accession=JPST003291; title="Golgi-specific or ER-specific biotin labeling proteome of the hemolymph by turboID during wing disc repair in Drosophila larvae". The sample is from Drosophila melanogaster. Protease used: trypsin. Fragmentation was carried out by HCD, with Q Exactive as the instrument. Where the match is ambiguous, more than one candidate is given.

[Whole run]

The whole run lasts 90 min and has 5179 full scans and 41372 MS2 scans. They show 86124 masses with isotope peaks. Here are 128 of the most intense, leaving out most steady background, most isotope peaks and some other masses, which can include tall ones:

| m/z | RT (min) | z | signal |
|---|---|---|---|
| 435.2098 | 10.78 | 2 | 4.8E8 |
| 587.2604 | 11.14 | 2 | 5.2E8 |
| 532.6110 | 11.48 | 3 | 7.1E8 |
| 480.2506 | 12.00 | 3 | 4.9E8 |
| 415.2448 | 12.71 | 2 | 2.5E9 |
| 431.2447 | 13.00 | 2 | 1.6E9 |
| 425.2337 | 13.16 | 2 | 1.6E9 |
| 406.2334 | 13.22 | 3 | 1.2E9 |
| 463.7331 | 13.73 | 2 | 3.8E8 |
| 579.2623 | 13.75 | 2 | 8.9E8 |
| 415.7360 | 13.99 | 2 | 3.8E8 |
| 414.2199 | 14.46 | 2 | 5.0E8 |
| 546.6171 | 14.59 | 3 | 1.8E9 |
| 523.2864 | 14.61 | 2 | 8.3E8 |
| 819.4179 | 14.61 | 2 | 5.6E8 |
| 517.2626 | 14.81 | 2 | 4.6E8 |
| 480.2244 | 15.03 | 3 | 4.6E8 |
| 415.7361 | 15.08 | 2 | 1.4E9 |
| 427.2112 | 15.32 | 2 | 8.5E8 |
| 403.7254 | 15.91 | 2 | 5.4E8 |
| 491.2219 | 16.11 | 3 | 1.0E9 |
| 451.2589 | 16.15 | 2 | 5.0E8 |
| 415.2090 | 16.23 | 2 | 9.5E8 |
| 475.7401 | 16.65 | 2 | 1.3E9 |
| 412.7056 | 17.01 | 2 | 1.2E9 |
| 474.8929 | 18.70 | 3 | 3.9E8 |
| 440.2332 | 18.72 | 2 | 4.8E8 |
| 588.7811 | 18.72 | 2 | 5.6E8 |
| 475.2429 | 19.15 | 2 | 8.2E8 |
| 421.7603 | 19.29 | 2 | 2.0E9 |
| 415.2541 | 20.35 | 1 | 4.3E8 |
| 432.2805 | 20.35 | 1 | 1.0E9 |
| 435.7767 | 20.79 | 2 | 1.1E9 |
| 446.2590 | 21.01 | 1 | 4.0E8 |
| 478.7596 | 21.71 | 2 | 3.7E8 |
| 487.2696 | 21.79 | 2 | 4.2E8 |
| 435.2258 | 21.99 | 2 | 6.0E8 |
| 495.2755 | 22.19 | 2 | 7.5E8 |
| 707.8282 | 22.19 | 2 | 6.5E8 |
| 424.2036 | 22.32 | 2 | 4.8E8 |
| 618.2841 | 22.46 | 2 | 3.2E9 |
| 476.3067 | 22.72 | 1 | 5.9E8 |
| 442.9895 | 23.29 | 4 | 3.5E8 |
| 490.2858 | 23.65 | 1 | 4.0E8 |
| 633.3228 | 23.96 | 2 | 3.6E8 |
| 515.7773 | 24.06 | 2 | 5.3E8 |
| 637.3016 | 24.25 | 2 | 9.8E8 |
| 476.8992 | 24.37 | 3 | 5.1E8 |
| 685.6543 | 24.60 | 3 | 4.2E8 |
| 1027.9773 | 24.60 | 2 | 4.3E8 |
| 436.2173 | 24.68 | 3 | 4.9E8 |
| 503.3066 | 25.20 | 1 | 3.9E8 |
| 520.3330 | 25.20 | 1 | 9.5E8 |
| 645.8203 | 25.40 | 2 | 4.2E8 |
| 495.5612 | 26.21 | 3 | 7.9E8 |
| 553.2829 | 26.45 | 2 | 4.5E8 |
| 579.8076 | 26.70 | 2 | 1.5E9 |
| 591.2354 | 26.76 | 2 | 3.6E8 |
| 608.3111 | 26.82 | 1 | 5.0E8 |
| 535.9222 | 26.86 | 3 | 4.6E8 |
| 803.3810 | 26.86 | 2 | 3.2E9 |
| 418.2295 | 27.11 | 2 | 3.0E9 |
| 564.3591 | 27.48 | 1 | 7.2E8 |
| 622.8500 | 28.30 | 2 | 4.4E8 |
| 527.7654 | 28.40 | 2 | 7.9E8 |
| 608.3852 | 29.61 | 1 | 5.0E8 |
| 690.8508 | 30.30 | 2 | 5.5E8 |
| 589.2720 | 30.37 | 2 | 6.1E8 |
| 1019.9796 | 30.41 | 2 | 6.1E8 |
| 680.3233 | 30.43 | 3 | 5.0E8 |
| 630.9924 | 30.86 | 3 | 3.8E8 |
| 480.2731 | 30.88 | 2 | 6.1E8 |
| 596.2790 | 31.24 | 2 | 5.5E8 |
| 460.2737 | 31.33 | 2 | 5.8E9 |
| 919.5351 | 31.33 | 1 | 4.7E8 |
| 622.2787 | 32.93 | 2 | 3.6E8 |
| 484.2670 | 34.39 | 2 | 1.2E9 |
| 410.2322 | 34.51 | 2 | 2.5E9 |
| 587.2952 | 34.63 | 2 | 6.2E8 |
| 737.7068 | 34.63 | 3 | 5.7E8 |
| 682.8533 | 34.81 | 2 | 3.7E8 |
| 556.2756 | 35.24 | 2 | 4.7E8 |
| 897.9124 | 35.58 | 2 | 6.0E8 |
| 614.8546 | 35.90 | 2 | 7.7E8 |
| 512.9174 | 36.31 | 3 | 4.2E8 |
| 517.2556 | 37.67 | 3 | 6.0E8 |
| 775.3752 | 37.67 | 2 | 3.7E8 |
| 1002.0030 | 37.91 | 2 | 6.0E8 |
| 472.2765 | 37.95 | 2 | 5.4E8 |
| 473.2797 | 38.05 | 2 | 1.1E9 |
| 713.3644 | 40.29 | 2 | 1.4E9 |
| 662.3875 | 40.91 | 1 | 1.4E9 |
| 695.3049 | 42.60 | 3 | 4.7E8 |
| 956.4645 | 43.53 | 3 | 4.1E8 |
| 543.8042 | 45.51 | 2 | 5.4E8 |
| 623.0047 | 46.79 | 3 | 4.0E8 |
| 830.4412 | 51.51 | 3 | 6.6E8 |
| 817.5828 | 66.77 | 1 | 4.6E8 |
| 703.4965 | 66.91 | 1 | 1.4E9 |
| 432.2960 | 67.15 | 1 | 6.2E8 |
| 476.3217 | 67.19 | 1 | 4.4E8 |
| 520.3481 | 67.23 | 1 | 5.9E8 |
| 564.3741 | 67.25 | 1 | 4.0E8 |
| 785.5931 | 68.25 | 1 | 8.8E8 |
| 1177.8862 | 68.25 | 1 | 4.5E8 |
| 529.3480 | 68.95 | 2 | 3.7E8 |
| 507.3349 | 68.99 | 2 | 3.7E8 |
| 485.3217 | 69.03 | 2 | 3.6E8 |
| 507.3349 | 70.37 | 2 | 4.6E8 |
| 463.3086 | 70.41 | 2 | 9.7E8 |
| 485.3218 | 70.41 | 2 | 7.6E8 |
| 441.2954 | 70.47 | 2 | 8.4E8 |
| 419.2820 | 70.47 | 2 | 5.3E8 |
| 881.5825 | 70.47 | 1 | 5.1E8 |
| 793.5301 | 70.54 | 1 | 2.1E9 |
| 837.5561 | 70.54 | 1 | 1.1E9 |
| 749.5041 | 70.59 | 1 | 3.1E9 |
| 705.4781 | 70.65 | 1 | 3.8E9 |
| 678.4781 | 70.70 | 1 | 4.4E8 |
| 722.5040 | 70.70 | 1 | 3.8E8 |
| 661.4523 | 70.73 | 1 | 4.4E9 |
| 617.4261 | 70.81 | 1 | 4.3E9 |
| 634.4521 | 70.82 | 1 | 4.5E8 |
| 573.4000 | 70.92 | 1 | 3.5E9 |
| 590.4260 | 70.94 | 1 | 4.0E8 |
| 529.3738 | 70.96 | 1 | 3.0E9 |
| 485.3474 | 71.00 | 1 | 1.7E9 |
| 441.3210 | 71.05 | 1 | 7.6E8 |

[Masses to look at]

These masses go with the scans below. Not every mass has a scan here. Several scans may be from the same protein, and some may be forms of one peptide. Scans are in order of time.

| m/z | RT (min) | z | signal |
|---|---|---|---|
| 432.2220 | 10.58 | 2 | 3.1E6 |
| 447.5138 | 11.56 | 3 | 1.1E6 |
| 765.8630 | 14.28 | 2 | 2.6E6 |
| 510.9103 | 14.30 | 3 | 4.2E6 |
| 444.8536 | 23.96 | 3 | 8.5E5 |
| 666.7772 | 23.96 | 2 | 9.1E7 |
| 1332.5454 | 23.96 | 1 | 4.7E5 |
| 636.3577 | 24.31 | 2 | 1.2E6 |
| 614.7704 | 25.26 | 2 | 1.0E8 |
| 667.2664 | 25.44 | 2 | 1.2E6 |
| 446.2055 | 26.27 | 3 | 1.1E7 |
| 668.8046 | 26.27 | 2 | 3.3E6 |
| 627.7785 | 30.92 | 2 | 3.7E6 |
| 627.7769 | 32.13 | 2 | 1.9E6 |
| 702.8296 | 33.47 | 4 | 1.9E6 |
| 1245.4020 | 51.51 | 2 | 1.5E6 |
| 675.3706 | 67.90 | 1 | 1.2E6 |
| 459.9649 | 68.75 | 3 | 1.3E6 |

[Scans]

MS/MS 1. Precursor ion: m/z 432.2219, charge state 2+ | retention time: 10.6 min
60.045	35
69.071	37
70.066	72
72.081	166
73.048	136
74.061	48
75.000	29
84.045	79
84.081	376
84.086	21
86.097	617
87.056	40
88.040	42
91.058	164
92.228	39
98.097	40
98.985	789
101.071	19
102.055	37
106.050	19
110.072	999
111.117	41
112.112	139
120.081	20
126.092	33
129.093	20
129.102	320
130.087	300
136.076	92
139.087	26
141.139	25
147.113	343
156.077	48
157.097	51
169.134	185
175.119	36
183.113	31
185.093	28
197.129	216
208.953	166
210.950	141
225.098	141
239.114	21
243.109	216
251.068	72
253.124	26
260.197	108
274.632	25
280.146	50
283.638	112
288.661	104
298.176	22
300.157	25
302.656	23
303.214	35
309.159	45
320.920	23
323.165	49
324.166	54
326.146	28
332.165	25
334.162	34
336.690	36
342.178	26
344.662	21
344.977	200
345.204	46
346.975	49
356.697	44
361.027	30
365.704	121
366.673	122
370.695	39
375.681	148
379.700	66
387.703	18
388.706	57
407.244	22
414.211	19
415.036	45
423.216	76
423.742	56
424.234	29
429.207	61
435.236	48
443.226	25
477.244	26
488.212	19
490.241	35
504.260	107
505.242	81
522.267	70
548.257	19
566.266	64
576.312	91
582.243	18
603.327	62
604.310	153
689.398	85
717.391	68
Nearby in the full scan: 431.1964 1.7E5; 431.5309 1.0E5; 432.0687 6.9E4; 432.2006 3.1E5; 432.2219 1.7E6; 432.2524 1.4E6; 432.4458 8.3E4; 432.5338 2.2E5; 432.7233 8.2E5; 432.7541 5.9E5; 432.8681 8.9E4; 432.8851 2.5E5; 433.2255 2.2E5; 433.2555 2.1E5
Assignment: [+26.0157]-IGTHSVHS (prob. 85%)
From: Fondue, isoform B (fon, Q9VIX7)
Annotation: 60.045 Imm-S; 72.081 Imm-V; 74.061 Imm-T; 86.097 Imm-L/I; 88.040 y1-H2O; 106.050 y1; 110.072 Imm-H; 112.112 a1; 169.134 a2; 197.129 b2; 225.098 y2-H2O; 243.109 y2; 274.632 y5-H2O++; 283.638 y5++; 298.176 b3; 324.166 y3-H2O; 326.146 THS internal; 334.162 y6++; 342.178 y3; 370.695 b7-H2O++; 379.700 b7++; 407.244 a4; 423.216 parent-H2O++; 429.207 y4; 435.236 b4; 504.260 b5-H2O; 522.267 b5; 548.257 y5-H2O; 566.266 y5; 603.327 b6-H2O

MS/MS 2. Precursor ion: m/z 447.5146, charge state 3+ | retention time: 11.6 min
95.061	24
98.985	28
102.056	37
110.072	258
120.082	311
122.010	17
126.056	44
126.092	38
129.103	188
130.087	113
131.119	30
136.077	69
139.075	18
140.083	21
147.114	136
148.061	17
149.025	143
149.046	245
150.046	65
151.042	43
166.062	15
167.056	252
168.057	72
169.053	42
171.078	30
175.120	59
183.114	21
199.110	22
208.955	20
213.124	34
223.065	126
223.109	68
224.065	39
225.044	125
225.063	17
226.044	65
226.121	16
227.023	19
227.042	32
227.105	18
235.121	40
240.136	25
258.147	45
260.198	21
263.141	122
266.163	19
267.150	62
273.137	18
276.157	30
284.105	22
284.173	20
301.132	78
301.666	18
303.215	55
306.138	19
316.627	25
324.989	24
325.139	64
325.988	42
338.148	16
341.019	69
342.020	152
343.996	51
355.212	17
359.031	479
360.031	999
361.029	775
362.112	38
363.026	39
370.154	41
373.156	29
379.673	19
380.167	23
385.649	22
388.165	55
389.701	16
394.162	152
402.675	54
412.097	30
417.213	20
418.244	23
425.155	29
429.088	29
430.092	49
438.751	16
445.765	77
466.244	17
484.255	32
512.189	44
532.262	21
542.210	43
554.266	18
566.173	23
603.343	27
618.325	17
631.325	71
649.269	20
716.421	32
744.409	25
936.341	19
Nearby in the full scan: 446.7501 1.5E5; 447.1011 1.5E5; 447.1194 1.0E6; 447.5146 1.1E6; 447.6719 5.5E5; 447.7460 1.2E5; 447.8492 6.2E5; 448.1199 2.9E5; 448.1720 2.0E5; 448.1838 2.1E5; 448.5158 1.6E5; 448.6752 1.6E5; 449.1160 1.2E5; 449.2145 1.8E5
Assignment: SYHPETNSC[+45.9877]EK (prob. 70%)
From: Immune induced molecule 33, isoform A (IM33, Q9VQT8), if the peptide is right
Annotation: 102.056 Imm-E; 110.072 Imm-H; 129.103 y1-H2O; 130.087 y1-NH3; 136.077 Imm-Y; 147.114 y1; 223.109 a2; 258.147 y2-H2O; 276.157 y2; 370.154 b3-H2O; 388.165 b3; 425.155 y3; 512.189 y4

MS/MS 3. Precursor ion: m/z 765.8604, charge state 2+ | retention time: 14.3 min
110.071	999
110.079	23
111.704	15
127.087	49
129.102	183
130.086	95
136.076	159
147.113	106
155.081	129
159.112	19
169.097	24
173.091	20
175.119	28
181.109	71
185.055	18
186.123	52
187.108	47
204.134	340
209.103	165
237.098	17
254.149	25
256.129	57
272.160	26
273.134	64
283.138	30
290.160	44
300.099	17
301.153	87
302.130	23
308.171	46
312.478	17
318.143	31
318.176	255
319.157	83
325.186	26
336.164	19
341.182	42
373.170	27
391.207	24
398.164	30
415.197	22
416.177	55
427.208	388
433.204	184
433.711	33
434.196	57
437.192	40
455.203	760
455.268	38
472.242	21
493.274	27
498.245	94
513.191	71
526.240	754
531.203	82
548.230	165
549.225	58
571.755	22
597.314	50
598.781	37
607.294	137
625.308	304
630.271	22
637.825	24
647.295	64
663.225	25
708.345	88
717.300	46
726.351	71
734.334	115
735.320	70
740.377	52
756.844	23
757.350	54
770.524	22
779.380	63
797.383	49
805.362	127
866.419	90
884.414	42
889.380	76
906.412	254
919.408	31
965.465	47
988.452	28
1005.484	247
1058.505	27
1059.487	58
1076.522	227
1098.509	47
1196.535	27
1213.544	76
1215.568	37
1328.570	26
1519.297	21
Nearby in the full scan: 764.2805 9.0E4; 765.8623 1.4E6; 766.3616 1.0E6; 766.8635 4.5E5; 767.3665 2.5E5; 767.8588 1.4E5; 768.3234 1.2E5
Assignment: [+26.0157]-AGYHAVTASVDDNGK (prob. 90%)
From: Fondue, isoform B (fon, Q9VIX7)
Annotation: 110.071 Imm-H; 127.087 a2; 129.102 y1-H2O; 130.086 y1-NH3; 136.076 Imm-Y; 147.113 y1; 155.081 b2; 173.091 TA internal; 181.109 HA-CO internal; 186.123 y2-H2O; 187.108 y2-NH3; 204.134 y2; 209.103 HA internal; 254.149 AVT-H2O internal; 272.160 AVT internal; 301.153 y3-NH3; 308.171 HAV internal; 318.143 b3; 318.176 y3; 373.170 ASVD internal; 415.197 y4-H2O; 416.177 y4-NH3; 427.208 a4; 433.204 y4; 433.711 b9-H2O++; 437.192 b4-H2O; 455.203 b4; 498.245 a5; 526.240 b5; 531.203 y5-NH3; 548.230 y5; 597.314 a6; 598.781 y12-NH3++; 607.294 y12++; 625.308 b6; 630.271 y6-NH3; 647.295 y6; 708.345 b7-H2O; 717.300 y7-NH3; 726.351 b7; 734.334 y7; 757.350 parent-NH3++; 779.380 b8-H2O; 797.383 b8; 805.362 y8; 866.419 b9-H2O; 884.414 b9; 889.380 y9-NH3; 906.412 y9; 988.452 y10-NH3; 1005.484 y10; 1058.505 y11-H2O; 1059.487 y11-NH3; 1076.522 y11; 1098.509 b11; 1213.544 b12

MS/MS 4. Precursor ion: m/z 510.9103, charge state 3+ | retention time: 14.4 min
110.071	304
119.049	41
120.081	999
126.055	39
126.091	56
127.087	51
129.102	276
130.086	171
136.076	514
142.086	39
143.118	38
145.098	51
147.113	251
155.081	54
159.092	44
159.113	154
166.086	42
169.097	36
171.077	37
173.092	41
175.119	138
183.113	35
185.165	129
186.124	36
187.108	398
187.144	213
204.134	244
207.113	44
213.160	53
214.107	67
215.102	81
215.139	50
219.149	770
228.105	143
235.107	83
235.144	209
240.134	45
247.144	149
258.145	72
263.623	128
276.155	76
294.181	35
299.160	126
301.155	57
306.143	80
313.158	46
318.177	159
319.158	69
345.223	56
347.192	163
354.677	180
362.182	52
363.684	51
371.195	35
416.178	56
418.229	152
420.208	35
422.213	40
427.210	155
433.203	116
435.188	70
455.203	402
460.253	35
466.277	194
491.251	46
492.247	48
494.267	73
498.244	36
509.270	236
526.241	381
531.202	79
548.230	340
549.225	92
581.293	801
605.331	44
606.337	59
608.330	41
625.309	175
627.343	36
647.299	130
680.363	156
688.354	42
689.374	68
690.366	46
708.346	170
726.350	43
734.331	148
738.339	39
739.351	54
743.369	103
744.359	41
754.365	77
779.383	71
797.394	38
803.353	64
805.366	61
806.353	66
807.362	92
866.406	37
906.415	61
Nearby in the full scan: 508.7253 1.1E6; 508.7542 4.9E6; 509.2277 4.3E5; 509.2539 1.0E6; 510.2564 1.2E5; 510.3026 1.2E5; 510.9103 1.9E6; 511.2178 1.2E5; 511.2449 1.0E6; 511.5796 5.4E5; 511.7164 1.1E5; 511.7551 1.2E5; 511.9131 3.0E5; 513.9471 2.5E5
The same neutral mass as scan 3, at another charge and at about the same time. Shared peaks include scan 3's y2, y3, y4, y5, y6, y7, y8 and y9.
Assignment: [+26.0157]-AGYHAVTASVDDNGK (prob. 85%)
From: Fondue, isoform B (fon, Q9VIX7)
Annotation: 110.071 Imm-H; 127.087 a2; 129.102 y1-H2O; 130.086 y1-NH3; 136.076 Imm-Y; 147.113 y1; 155.081 b2; 186.124 y2-H2O; 187.108 y2-NH3; 204.134 y2; 228.105 b4++; 240.134 ASV-H2O internal; 258.145 ASV internal; 263.623 b5++; 313.158 b6++; 318.177 y3; 354.677 b7-H2O++; 363.684 b7++; 416.178 y4-NH3; 427.210 a4; 433.203 y4; 455.203 b4; 492.247 b10++; 498.244 a5; 526.241 b5; 531.202 y5-NH3; 548.230 y5; 625.309 b6; 647.299 y6; 708.346 b7-H2O; 726.350 b7; 734.331 y7; 779.383 b8-H2O; 797.394 b8; 805.366 y8; 866.406 b9-H2O; 906.415 y9

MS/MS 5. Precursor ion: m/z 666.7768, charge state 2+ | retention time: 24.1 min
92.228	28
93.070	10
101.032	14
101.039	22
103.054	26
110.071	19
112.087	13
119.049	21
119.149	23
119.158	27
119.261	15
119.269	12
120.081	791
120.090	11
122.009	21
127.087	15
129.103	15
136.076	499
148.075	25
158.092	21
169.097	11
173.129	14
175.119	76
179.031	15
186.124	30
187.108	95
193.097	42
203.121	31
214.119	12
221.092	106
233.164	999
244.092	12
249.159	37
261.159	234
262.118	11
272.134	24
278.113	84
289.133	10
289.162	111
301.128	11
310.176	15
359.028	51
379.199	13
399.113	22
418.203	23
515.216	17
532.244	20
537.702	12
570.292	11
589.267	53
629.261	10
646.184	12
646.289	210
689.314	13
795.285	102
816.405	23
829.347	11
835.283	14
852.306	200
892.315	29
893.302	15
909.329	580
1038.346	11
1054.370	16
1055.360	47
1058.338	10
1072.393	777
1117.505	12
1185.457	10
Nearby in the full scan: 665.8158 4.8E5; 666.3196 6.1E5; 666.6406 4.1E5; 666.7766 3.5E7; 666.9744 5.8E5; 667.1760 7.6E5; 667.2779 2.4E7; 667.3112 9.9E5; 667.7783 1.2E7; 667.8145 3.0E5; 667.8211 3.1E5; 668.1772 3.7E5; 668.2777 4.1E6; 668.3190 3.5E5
Assignment: FIYGGC[+45.9877]GGNENR (prob. 90%)
From: Immune induced molecule 33, isoform A (IM33, Q9VQT8)
Annotation: 112.087 Imm-R-NH3; 120.081 Imm-F; 136.076 Imm-Y; 158.092 y1-NH3; 175.119 y1; 193.097 YG-CO internal; 221.092 YG internal; 233.164 a2; 244.092 NE internal; 261.159 b2; 272.134 y2-NH3; 278.113 YGG internal; 289.162 y2; 418.203 y3; 515.216 y4-NH3; 532.244 y4; 589.267 y5; 629.261 y6-NH3; 646.289 y6; 795.285 y7; 835.283 y8-NH3; 852.306 y8; 909.329 y9; 1055.360 y10-NH3; 1072.393 y10

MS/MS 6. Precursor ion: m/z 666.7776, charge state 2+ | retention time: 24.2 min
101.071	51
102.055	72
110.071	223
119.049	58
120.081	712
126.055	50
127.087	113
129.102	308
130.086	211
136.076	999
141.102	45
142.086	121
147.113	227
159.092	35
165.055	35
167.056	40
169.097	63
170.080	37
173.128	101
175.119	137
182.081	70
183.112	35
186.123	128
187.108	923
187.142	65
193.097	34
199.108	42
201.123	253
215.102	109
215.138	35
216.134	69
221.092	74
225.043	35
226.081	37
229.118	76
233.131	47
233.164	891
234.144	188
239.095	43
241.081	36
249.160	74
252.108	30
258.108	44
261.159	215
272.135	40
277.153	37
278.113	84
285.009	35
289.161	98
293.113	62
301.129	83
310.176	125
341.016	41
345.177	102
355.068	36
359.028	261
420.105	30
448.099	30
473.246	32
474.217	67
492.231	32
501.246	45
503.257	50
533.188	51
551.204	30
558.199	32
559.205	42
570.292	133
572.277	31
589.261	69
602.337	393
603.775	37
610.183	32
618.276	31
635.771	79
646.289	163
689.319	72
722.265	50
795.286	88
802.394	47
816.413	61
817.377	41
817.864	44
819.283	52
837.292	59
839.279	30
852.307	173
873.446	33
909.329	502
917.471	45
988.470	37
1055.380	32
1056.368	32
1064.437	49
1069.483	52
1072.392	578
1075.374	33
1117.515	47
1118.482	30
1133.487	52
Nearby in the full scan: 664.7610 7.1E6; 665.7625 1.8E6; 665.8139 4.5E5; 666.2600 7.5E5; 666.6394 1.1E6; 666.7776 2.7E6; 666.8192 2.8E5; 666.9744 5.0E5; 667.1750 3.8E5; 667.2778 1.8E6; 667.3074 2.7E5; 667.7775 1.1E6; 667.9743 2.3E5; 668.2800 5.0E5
Same precursor as scan 5 and at about the same time. The peaks in common include that scan's b2, y1, y2, y6, y7, y8, y9 and y10.
Assignment: FIYGGC[+45.9877]GGNENR (prob. 90%)
From: Immune induced molecule 33, isoform A (IM33, Q9VQT8)
Annotation: 102.055 Imm-E; 120.081 Imm-F; 136.076 Imm-Y; 175.119 y1; 233.164 a2; 261.159 b2; 272.135 y2-NH3; 278.113 YGG internal; 289.161 y2; 646.289 y6; 795.286 y7; 852.307 y8; 909.329 y9; 1072.392 y10

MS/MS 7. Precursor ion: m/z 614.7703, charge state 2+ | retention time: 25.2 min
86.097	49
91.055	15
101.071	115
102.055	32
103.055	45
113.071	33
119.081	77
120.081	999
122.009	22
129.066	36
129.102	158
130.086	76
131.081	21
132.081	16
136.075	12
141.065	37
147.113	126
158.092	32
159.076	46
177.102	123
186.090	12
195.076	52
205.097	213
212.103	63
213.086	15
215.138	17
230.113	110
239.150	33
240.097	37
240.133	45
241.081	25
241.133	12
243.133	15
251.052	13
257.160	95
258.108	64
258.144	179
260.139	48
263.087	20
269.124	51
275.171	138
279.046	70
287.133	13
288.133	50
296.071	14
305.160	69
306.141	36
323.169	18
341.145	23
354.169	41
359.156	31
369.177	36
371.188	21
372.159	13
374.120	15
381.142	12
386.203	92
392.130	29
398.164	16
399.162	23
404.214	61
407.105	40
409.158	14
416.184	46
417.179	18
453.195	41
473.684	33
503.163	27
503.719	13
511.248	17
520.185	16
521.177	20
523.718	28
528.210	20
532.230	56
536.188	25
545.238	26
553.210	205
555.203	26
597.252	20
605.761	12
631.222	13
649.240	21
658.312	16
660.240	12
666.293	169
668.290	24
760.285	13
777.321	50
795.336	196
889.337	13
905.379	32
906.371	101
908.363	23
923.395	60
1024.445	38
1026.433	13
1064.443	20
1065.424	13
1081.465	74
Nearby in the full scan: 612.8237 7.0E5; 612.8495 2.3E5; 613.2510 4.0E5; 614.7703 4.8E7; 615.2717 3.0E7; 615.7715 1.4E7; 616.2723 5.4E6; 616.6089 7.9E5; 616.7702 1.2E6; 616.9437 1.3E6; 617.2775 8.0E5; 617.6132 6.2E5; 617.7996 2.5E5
Assignment: FGTQELC[+45.9877]EQK (prob. 90%)
From: Immune induced molecule 33, isoform A (IM33, Q9VQT8)
Annotation: 86.097 Imm-L/I; 101.071 Imm-Q; 102.055 Imm-E; 120.081 Imm-F; 129.102 y1-H2O; 130.086 y1-NH3; 131.081 GT-CO internal; 141.065 GT-H2O internal; 147.113 y1; 159.076 GT internal; 177.102 a2; 205.097 b2; 212.103 TQ-H2O internal; 215.138 EL-CO internal; 230.113 TQ internal; 240.097 QE-H2O internal; 243.133 EL internal; 251.052 C[+45.9877]E-CO internal; 257.160 y2-H2O; 258.108 QE internal; 258.144 y2-NH3; 263.087 LC[+45.9877] internal; 269.124 GTQ-H2O internal; 275.171 y2; 279.046 C[+45.9877]E internal; 287.133 GTQ internal; 288.133 b3-H2O; 306.141 b3; 341.145 TQE-H2O internal; 359.156 TQE internal; 374.120 ELC[+45.9877]-H2O internal; 386.203 y3-H2O; 392.130 ELC[+45.9877] internal; 404.214 y3; 407.105 C[+45.9877]EQ internal; 417.179 b4-NH3; 453.195 y7-H2O++; 503.719 y8-H2O++; 520.185 QELC[+45.9877] internal; 532.230 y9-H2O++; 536.188 y4-NH3; 545.238 b5-H2O; 553.210 y4; 605.761 parent-H2O++; 658.312 b6-H2O; 666.293 y5; 777.321 y6-H2O; 795.336 y6; 905.379 y7-H2O; 906.371 y7-NH3; 923.395 y7; 1024.445 y8; 1064.443 y9-NH3; 1081.465 y9

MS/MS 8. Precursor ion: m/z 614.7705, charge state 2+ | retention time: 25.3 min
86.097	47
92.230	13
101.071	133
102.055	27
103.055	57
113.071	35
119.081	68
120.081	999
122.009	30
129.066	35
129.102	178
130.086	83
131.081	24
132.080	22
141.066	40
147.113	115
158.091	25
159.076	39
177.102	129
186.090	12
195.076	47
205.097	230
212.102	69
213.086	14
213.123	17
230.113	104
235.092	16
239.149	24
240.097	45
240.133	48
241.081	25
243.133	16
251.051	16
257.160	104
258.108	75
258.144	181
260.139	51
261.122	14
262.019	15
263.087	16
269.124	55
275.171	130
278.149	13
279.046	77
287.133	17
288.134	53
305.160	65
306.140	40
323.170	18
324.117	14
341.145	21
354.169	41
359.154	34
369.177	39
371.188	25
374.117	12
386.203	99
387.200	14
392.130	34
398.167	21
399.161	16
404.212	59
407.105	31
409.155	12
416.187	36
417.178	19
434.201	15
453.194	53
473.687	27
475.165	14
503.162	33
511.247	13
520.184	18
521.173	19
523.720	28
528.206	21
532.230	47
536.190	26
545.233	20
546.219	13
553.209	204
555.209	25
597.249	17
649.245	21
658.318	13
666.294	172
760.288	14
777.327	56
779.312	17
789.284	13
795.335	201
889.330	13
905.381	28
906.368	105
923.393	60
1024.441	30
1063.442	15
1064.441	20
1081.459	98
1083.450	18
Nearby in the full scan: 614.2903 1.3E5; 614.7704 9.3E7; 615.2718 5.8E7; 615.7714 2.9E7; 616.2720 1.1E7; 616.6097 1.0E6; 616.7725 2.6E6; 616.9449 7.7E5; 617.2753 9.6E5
The same precursor as scan 7 and at about the same time. Shared peaks include that scan's y2, y3, y4, y5, y6, y7, y8 and y9.
Assignment: FGTQELC[+45.9877]EQK (prob. 90%)
From: Immune induced molecule 33, isoform A (IM33, Q9VQT8)
Annotation: 86.097 Imm-L/I; 101.071 Imm-Q; 102.055 Imm-E; 120.081 Imm-F; 129.102 y1-H2O; 130.086 y1-NH3; 131.081 GT-CO internal; 141.066 GT-H2O internal; 147.113 y1; 159.076 GT internal; 177.102 a2; 205.097 b2; 212.102 TQ-H2O internal; 230.113 TQ internal; 235.092 LC[+45.9877]-CO internal; 240.097 QE-H2O internal; 243.133 EL internal; 251.051 C[+45.9877]E-CO internal; 257.160 y2-H2O; 258.108 QE internal; 258.144 y2-NH3; 263.087 LC[+45.9877] internal; 269.124 GTQ-H2O internal; 275.171 y2; 278.149 a3; 279.046 C[+45.9877]E internal; 287.133 GTQ internal; 288.134 b3-H2O; 306.140 b3; 341.145 TQE-H2O internal; 359.154 TQE internal; 371.188 QEL internal; 374.117 ELC[+45.9877]-H2O internal; 386.203 y3-H2O; 392.130 ELC[+45.9877] internal; 398.167 y6++; 404.212 y3; 407.105 C[+45.9877]EQ internal; 416.187 b4-H2O; 417.178 b4-NH3; 434.201 b4; 453.194 y7-H2O++; 520.184 QELC[+45.9877] internal; 521.173 ELC[+45.9877]E internal; 532.230 y9-H2O++; 545.233 b5-H2O; 546.219 b5-NH3; 553.209 y4; 658.318 b6-H2O; 666.294 y5; 777.327 y6-H2O; 795.335 y6; 905.381 y7-H2O; 906.368 y7-NH3; 923.393 y7; 1024.441 y8; 1063.442 y9-H2O; 1064.441 y9-NH3; 1081.459 y9

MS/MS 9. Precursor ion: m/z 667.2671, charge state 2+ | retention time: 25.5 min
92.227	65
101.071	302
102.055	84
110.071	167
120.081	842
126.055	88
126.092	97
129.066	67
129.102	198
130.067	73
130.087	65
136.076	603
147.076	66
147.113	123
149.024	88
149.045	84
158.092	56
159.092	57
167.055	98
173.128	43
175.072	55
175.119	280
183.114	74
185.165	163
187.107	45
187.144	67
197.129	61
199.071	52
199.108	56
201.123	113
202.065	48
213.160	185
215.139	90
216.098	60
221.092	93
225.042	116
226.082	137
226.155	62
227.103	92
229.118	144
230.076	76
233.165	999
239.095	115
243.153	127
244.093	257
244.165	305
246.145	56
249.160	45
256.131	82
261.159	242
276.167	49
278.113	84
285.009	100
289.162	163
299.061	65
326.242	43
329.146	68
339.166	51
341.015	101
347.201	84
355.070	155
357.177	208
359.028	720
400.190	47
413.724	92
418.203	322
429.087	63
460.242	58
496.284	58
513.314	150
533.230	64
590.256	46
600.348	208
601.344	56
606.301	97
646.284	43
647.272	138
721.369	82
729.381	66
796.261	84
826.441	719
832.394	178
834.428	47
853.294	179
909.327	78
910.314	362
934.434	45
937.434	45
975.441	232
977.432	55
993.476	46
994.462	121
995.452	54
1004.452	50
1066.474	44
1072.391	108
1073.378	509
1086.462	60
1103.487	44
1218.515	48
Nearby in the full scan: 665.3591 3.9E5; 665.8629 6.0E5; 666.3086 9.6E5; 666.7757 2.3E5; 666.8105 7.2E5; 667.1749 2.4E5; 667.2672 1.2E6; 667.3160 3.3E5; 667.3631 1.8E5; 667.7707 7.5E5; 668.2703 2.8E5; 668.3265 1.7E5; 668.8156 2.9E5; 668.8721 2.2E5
Compared with scan 6, this peptide measures about 0.98 Da heavier. Shared peaks include that scan's b2, y1 and y2. Shifted by that mass: scan 6's y6 to 647.272, y7 to 796.261, y8 to 853.294, y9 to 910.314, y10 to 1073.378.
Assignment: FIYGGC[+45.9877]GGN[+0.9840]ENR (prob. 90%)
From: Immune induced molecule 33, isoform A (IM33, Q9VQT8)
Annotation: 102.055 Imm-E; 120.081 Imm-F; 136.076 Imm-Y; 158.092 y1-NH3; 175.119 y1; 230.076 GGN[+0.9840] internal; 233.165 a2; 261.159 b2; 278.113 YGG internal; 289.162 y2; 400.190 y3-H2O; 418.203 y3; 533.230 y4; 590.256 y5; 647.272 y6; 796.261 y7; 853.294 y8; 910.314 y9; 1073.378 y10

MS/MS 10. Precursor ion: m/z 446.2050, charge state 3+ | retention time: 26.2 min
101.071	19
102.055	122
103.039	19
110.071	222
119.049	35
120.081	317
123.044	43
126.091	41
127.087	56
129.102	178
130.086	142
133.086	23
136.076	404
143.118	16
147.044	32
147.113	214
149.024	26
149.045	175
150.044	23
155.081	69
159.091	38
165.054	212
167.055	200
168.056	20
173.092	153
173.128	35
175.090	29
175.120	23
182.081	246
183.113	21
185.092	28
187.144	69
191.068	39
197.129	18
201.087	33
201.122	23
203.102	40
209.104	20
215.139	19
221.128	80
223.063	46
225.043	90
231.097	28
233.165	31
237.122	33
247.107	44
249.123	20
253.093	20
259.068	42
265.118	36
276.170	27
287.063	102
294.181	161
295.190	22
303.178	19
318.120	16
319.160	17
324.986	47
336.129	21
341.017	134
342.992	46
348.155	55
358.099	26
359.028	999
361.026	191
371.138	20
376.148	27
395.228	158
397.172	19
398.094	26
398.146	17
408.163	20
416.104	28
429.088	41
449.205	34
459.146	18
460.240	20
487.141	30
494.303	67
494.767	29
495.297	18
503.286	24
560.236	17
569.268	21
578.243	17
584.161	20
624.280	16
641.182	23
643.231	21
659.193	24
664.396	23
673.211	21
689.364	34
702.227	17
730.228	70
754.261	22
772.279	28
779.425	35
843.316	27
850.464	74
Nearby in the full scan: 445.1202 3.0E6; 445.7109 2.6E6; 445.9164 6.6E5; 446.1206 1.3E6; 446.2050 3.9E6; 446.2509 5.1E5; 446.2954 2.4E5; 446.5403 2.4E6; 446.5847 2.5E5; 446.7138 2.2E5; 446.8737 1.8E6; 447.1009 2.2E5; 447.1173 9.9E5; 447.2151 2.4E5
Assignment: AEC[+45.9877]HADGLVTFK (prob. 90%)
From: GEO09033p1 (BcDNA:LP01642, Q9VYV6)
Annotation: 102.055 Imm-E; 110.071 Imm-H; 120.081 Imm-F; 129.102 y1-H2O; 130.086 y1-NH3; 147.113 y1; 173.092 a2; 201.087 b2; 276.170 y2-H2O; 294.181 y2; 295.190 y5-H2O++; 358.099 C[+45.9877]HA internal; 395.228 y3; 398.094 EC[+45.9877]H-H2O internal; 416.104 EC[+45.9877]H internal; 459.146 a4; 487.141 b4; 624.280 y11-H2O++; 664.396 y6; 673.211 b6; 702.227 a7; 730.228 b7; 779.425 y7; 843.316 b8; 850.464 y8

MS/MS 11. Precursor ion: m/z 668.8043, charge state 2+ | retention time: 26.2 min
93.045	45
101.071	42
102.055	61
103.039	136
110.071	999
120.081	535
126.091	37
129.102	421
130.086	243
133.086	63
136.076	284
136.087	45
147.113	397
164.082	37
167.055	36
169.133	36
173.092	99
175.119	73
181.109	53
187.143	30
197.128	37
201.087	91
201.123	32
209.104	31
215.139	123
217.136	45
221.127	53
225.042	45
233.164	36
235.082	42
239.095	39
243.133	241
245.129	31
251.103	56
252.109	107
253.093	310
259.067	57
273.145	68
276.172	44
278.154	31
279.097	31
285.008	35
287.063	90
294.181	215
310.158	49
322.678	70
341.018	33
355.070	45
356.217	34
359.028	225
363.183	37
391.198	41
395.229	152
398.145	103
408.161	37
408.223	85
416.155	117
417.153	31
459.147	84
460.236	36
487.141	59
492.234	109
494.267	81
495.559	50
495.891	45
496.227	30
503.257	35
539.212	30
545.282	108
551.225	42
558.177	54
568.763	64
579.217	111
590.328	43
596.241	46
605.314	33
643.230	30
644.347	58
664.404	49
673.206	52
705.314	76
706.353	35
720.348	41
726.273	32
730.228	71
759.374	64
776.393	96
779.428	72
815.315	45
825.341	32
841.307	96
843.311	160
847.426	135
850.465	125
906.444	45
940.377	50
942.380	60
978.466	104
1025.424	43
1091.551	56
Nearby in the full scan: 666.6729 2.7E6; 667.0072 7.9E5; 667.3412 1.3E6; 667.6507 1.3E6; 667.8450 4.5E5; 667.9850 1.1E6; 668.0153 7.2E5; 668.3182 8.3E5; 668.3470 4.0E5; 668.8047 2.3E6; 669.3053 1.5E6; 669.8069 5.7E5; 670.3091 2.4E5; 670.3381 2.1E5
The same neutral mass as scan 10, at another charge and at about the same time. The peaks in common include scan 10's b7, b8, y1, y2, y3, y6, y7 and y8.
Assignment: AEC[+45.9877]HADGLVTFK (prob. 90%)
From: GEO09033p1 (BcDNA:LP01642, Q9VYV6)
Annotation: 102.055 Imm-E; 110.071 Imm-H; 120.081 Imm-F; 129.102 y1-H2O; 130.086 y1-NH3; 147.113 y1; 173.092 a2; 201.087 b2; 276.172 y2-H2O; 294.181 y2; 395.229 y3; 459.147 a4; 487.141 b4; 494.267 y9++; 558.177 b5; 568.763 y10++; 664.404 y6; 673.206 b6; 730.228 b7; 779.428 y7; 815.315 a8; 843.311 b8; 850.465 y8; 942.380 b9; 1025.424 b10-H2O

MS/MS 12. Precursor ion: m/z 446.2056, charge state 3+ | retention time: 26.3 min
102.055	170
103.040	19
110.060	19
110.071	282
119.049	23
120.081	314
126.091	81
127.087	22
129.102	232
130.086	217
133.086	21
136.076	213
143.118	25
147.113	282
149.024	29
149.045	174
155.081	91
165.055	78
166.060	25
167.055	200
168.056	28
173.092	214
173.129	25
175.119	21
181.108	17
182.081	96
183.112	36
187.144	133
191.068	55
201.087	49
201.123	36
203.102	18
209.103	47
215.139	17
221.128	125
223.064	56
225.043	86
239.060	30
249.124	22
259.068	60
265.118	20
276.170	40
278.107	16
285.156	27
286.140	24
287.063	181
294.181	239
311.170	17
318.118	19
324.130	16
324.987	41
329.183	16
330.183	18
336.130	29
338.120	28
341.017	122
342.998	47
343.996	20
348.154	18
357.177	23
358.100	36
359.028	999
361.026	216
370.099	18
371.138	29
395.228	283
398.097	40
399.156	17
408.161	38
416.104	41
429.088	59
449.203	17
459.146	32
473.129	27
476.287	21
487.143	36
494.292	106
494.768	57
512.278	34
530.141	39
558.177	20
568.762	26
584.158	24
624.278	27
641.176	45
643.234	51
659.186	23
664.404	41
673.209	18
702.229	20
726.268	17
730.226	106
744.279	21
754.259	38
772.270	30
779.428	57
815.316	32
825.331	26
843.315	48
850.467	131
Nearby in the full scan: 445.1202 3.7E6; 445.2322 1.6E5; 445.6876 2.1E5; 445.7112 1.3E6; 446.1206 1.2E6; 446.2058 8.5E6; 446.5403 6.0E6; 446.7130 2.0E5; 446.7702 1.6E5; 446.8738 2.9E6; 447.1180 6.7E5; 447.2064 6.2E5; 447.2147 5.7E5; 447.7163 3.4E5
The same neutral mass as scan 11, at another charge and at about the same time. The peaks in common include scan 11's b8, y1, y2, y3, y6, y7, y8 and y10++.
Assignment: AEC[+45.9877]HADGLVTFK (prob. 90%)
From: GEO09033p1 (BcDNA:LP01642, Q9VYV6)
Annotation: 102.055 Imm-E; 110.071 Imm-H; 120.081 Imm-F; 129.102 y1-H2O; 130.086 y1-NH3; 147.113 y1; 173.092 a2; 201.087 b2; 276.170 y2-H2O; 286.140 DGL internal; 294.181 y2; 324.130 HAD internal; 357.177 ADGL internal; 358.100 C[+45.9877]HA internal; 395.228 y3; 398.097 EC[+45.9877]H-H2O internal; 416.104 EC[+45.9877]H internal; 459.146 a4; 473.129 C[+45.9877]HAD internal; 476.287 y4-H2O; 487.143 b4; 494.292 y4; 558.177 b5; 568.762 y10++; 624.278 y11-H2O++; 664.404 y6; 673.209 b6; 702.229 a7; 730.226 b7; 779.428 y7; 815.316 a8; 843.315 b8; 850.467 y8

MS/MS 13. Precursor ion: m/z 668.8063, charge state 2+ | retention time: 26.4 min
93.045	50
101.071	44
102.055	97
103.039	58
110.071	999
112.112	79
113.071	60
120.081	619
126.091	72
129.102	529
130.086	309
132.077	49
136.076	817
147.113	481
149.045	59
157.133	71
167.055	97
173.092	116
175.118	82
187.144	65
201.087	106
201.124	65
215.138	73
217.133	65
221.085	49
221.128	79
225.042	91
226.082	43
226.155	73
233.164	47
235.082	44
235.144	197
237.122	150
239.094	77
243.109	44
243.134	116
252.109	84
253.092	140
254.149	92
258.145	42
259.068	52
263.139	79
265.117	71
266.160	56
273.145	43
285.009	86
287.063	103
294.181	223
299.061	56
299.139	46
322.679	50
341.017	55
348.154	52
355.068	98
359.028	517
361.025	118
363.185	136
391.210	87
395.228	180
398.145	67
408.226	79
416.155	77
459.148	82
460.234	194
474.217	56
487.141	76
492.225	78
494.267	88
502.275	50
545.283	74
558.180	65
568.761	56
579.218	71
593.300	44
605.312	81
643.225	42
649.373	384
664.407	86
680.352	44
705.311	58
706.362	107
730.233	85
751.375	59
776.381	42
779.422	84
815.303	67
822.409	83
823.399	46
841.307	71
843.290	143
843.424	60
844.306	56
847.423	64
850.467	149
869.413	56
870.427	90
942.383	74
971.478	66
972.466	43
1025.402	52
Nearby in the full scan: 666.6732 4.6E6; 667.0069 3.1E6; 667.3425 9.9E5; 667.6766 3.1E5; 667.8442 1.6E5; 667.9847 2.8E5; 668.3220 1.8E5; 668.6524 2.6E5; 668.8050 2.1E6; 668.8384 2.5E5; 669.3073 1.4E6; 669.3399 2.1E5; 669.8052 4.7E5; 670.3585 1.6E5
The same neutral mass as scan 12, in a different charge state and at about the same time. Shared peaks include scan 12's b7, y1, y2, y3, y6, y7, y8 and y10++.
Assignment: AEC[+45.9877]HADGLVTFK (prob. 90%)
From: GEO09033p1 (BcDNA:LP01642, Q9VYV6)
Annotation: 102.055 Imm-E; 110.071 Imm-H; 120.081 Imm-F; 129.102 y1-H2O; 130.086 y1-NH3; 147.113 y1; 173.092 a2; 201.087 b2; 294.181 y2; 395.228 y3; 459.148 a4; 487.141 b4; 494.267 y9++; 558.180 b5; 568.761 y10++; 664.407 y6; 730.233 b7; 779.422 y7; 850.467 y8; 942.383 b9

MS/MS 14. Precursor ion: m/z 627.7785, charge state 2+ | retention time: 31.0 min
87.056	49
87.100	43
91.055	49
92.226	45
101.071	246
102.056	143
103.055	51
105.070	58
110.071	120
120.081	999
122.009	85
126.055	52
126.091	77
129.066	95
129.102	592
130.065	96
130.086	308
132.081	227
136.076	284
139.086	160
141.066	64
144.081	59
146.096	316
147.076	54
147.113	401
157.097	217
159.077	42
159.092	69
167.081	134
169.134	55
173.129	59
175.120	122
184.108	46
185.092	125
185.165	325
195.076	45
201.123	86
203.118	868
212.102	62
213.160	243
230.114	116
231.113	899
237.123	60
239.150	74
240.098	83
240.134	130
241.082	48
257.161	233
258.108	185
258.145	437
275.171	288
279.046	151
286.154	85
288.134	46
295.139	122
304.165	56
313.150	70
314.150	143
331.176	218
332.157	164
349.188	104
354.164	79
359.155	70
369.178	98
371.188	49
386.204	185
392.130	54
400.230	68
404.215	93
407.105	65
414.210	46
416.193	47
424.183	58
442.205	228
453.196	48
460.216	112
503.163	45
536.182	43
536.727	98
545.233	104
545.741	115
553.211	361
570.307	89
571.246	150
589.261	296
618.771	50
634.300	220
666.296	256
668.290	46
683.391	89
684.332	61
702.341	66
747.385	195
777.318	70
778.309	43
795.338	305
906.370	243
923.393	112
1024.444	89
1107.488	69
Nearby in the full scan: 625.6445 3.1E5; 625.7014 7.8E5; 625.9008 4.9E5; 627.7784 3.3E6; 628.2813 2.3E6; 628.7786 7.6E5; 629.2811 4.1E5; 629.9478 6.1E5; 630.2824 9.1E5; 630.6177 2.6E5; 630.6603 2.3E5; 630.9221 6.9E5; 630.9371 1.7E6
Assignment: [+26.0157]-FGTQELC[+45.9877]EQK (prob. 40%)
From: Immune induced molecule 33, isoform A (IM33, Q9VQT8), if the peptide is right
Annotation: 101.071 Imm-Q; 102.056 Imm-E; 120.081 Imm-F; 129.102 y1-H2O; 130.086 y1-NH3; 141.066 GT-H2O internal; 146.096 a1; 147.113 y1; 159.077 GT internal; 203.118 a2; 212.102 TQ-H2O internal; 230.114 TQ internal; 231.113 b2; 240.098 QE-H2O internal; 257.161 y2-H2O; 258.108 QE internal; 258.145 y2-NH3; 275.171 y2; 279.046 C[+45.9877]E internal; 304.165 a3; 314.150 b3-H2O; 332.157 b3; 359.155 TQE internal; 386.204 y3-H2O; 392.130 ELC[+45.9877] internal; 404.215 y3; 407.105 C[+45.9877]EQ internal; 442.205 b4-H2O; 453.196 y7-H2O++; 460.216 b4; 536.182 y4-NH3; 553.211 y4; 571.246 b5-H2O; 589.261 b5; 618.771 parent-H2O++; 666.296 y5; 684.332 b6-H2O; 702.341 b6; 777.318 y6-H2O; 778.309 y6-NH3; 795.338 y6; 906.370 y7-NH3; 923.393 y7; 1024.444 y8

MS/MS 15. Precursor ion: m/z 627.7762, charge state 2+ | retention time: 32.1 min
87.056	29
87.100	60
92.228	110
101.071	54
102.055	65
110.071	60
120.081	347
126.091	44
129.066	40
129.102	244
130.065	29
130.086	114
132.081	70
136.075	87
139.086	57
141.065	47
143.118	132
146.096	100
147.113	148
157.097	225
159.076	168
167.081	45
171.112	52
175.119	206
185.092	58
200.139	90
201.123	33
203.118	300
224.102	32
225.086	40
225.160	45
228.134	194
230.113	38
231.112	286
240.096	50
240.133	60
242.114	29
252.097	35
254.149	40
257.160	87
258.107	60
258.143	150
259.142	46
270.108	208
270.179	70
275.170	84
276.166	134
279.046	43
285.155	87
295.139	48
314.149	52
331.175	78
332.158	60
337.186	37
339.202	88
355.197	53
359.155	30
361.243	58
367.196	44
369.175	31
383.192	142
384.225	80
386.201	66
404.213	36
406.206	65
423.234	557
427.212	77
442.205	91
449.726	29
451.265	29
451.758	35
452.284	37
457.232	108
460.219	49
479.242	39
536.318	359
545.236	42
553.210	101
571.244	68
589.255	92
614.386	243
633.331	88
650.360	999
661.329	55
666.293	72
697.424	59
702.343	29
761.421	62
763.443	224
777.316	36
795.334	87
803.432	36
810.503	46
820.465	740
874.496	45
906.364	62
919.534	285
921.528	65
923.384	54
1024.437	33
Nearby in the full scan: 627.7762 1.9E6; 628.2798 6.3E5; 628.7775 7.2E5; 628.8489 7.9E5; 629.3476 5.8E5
Assignment: [+26.0157]-FGTQELC[+45.9877]EQK (prob. 40%)
From: Immune induced molecule 33, isoform A (IM33, Q9VQT8), if the peptide is right
Annotation: 101.071 Imm-Q; 102.055 Imm-E; 120.081 Imm-F; 129.102 y1-H2O; 130.086 y1-NH3; 146.096 a1; 147.113 y1; 203.118 a2; 231.112 b2; 257.160 y2-H2O; 258.143 y2-NH3; 275.170 y2; 314.149 b3-H2O; 332.158 b3; 359.155 TQE internal; 386.201 y3-H2O; 404.213 y3; 442.205 b4-H2O; 460.219 b4; 553.210 y4; 571.244 b5-H2O; 589.255 b5; 666.293 y5; 702.343 b6; 777.316 y6-H2O; 795.334 y6; 906.364 y7-NH3; 923.384 y7; 1024.437 y8

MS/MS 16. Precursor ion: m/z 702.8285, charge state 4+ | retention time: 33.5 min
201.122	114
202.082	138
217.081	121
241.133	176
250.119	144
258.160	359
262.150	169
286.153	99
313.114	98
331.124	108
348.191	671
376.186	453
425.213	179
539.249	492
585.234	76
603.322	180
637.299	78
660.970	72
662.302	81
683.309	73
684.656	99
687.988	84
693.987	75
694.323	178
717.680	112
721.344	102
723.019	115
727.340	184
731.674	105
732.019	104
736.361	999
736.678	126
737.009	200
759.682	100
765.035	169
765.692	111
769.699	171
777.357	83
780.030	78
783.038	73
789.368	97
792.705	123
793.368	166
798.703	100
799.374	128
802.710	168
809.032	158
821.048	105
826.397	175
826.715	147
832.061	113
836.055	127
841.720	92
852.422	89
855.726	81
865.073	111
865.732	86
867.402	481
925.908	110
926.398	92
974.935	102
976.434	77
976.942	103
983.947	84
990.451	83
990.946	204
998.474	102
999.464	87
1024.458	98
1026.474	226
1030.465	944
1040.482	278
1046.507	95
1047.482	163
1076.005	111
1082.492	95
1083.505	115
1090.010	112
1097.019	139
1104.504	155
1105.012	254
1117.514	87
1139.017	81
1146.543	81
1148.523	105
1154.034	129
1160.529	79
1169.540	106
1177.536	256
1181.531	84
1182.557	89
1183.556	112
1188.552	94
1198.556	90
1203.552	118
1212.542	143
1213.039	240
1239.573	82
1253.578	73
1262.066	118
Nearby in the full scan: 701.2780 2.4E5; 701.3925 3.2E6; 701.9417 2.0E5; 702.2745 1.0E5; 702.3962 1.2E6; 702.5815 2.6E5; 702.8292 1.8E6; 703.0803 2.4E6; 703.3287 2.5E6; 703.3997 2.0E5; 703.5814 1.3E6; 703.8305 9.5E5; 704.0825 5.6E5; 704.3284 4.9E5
Assignment: not identified

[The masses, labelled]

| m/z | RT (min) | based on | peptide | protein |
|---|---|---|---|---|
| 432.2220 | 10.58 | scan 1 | [+26.0157]-IGTHSVHS | fon |
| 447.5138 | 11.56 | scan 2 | SYHPETNSC[+45.9877]EK (uncertain) | IM33, if the peptide is right |
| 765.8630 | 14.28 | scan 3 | [+26.0157]-AGYHAVTASVDDNGK | fon |
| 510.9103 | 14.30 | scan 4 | [+26.0157]-AGYHAVTASVDDNGK | fon |
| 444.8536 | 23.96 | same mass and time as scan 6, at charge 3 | FIYGGC[+45.9877]GGNENR | IM33 |
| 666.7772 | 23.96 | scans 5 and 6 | FIYGGC[+45.9877]GGNENR | IM33 |
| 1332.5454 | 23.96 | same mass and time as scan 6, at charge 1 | FIYGGC[+45.9877]GGNENR | IM33 |
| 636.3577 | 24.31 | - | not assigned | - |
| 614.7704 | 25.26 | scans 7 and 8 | FGTQELC[+45.9877]EQK | IM33 |
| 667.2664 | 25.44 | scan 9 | FIYGGC[+45.9877]GGN[+0.9840]ENR | IM33 |
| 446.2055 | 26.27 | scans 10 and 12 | AEC[+45.9877]HADGLVTFK | GEO09033p1 (Q9VYV6) |
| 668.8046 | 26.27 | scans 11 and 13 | AEC[+45.9877]HADGLVTFK | GEO09033p1 (Q9VYV6) |
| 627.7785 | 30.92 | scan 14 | [+26.0157]-FGTQELC[+45.9877]EQK (only a guess) | IM33, if the peptide is right |
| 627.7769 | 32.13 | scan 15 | [+26.0157]-FGTQELC[+45.9877]EQK (only a guess) | IM33, if the peptide is right |
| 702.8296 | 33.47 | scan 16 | not assigned | - |
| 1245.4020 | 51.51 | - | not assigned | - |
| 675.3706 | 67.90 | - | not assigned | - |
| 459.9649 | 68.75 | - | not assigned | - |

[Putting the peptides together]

- Scans 1, 3 and 4: 2 peptides of Fondue, isoform B (fon, Q9VIX7). These scans cover residues 555-577 of its 577 residues.
- Scans 5, 6, 7, 8 and 9: 2 peptides of Immune induced molecule 33, isoform A (IM33, Q9VQT8). These scans cover residues 58-79 of its 82 residues. Scans 2, 14 and 15 may belong here too.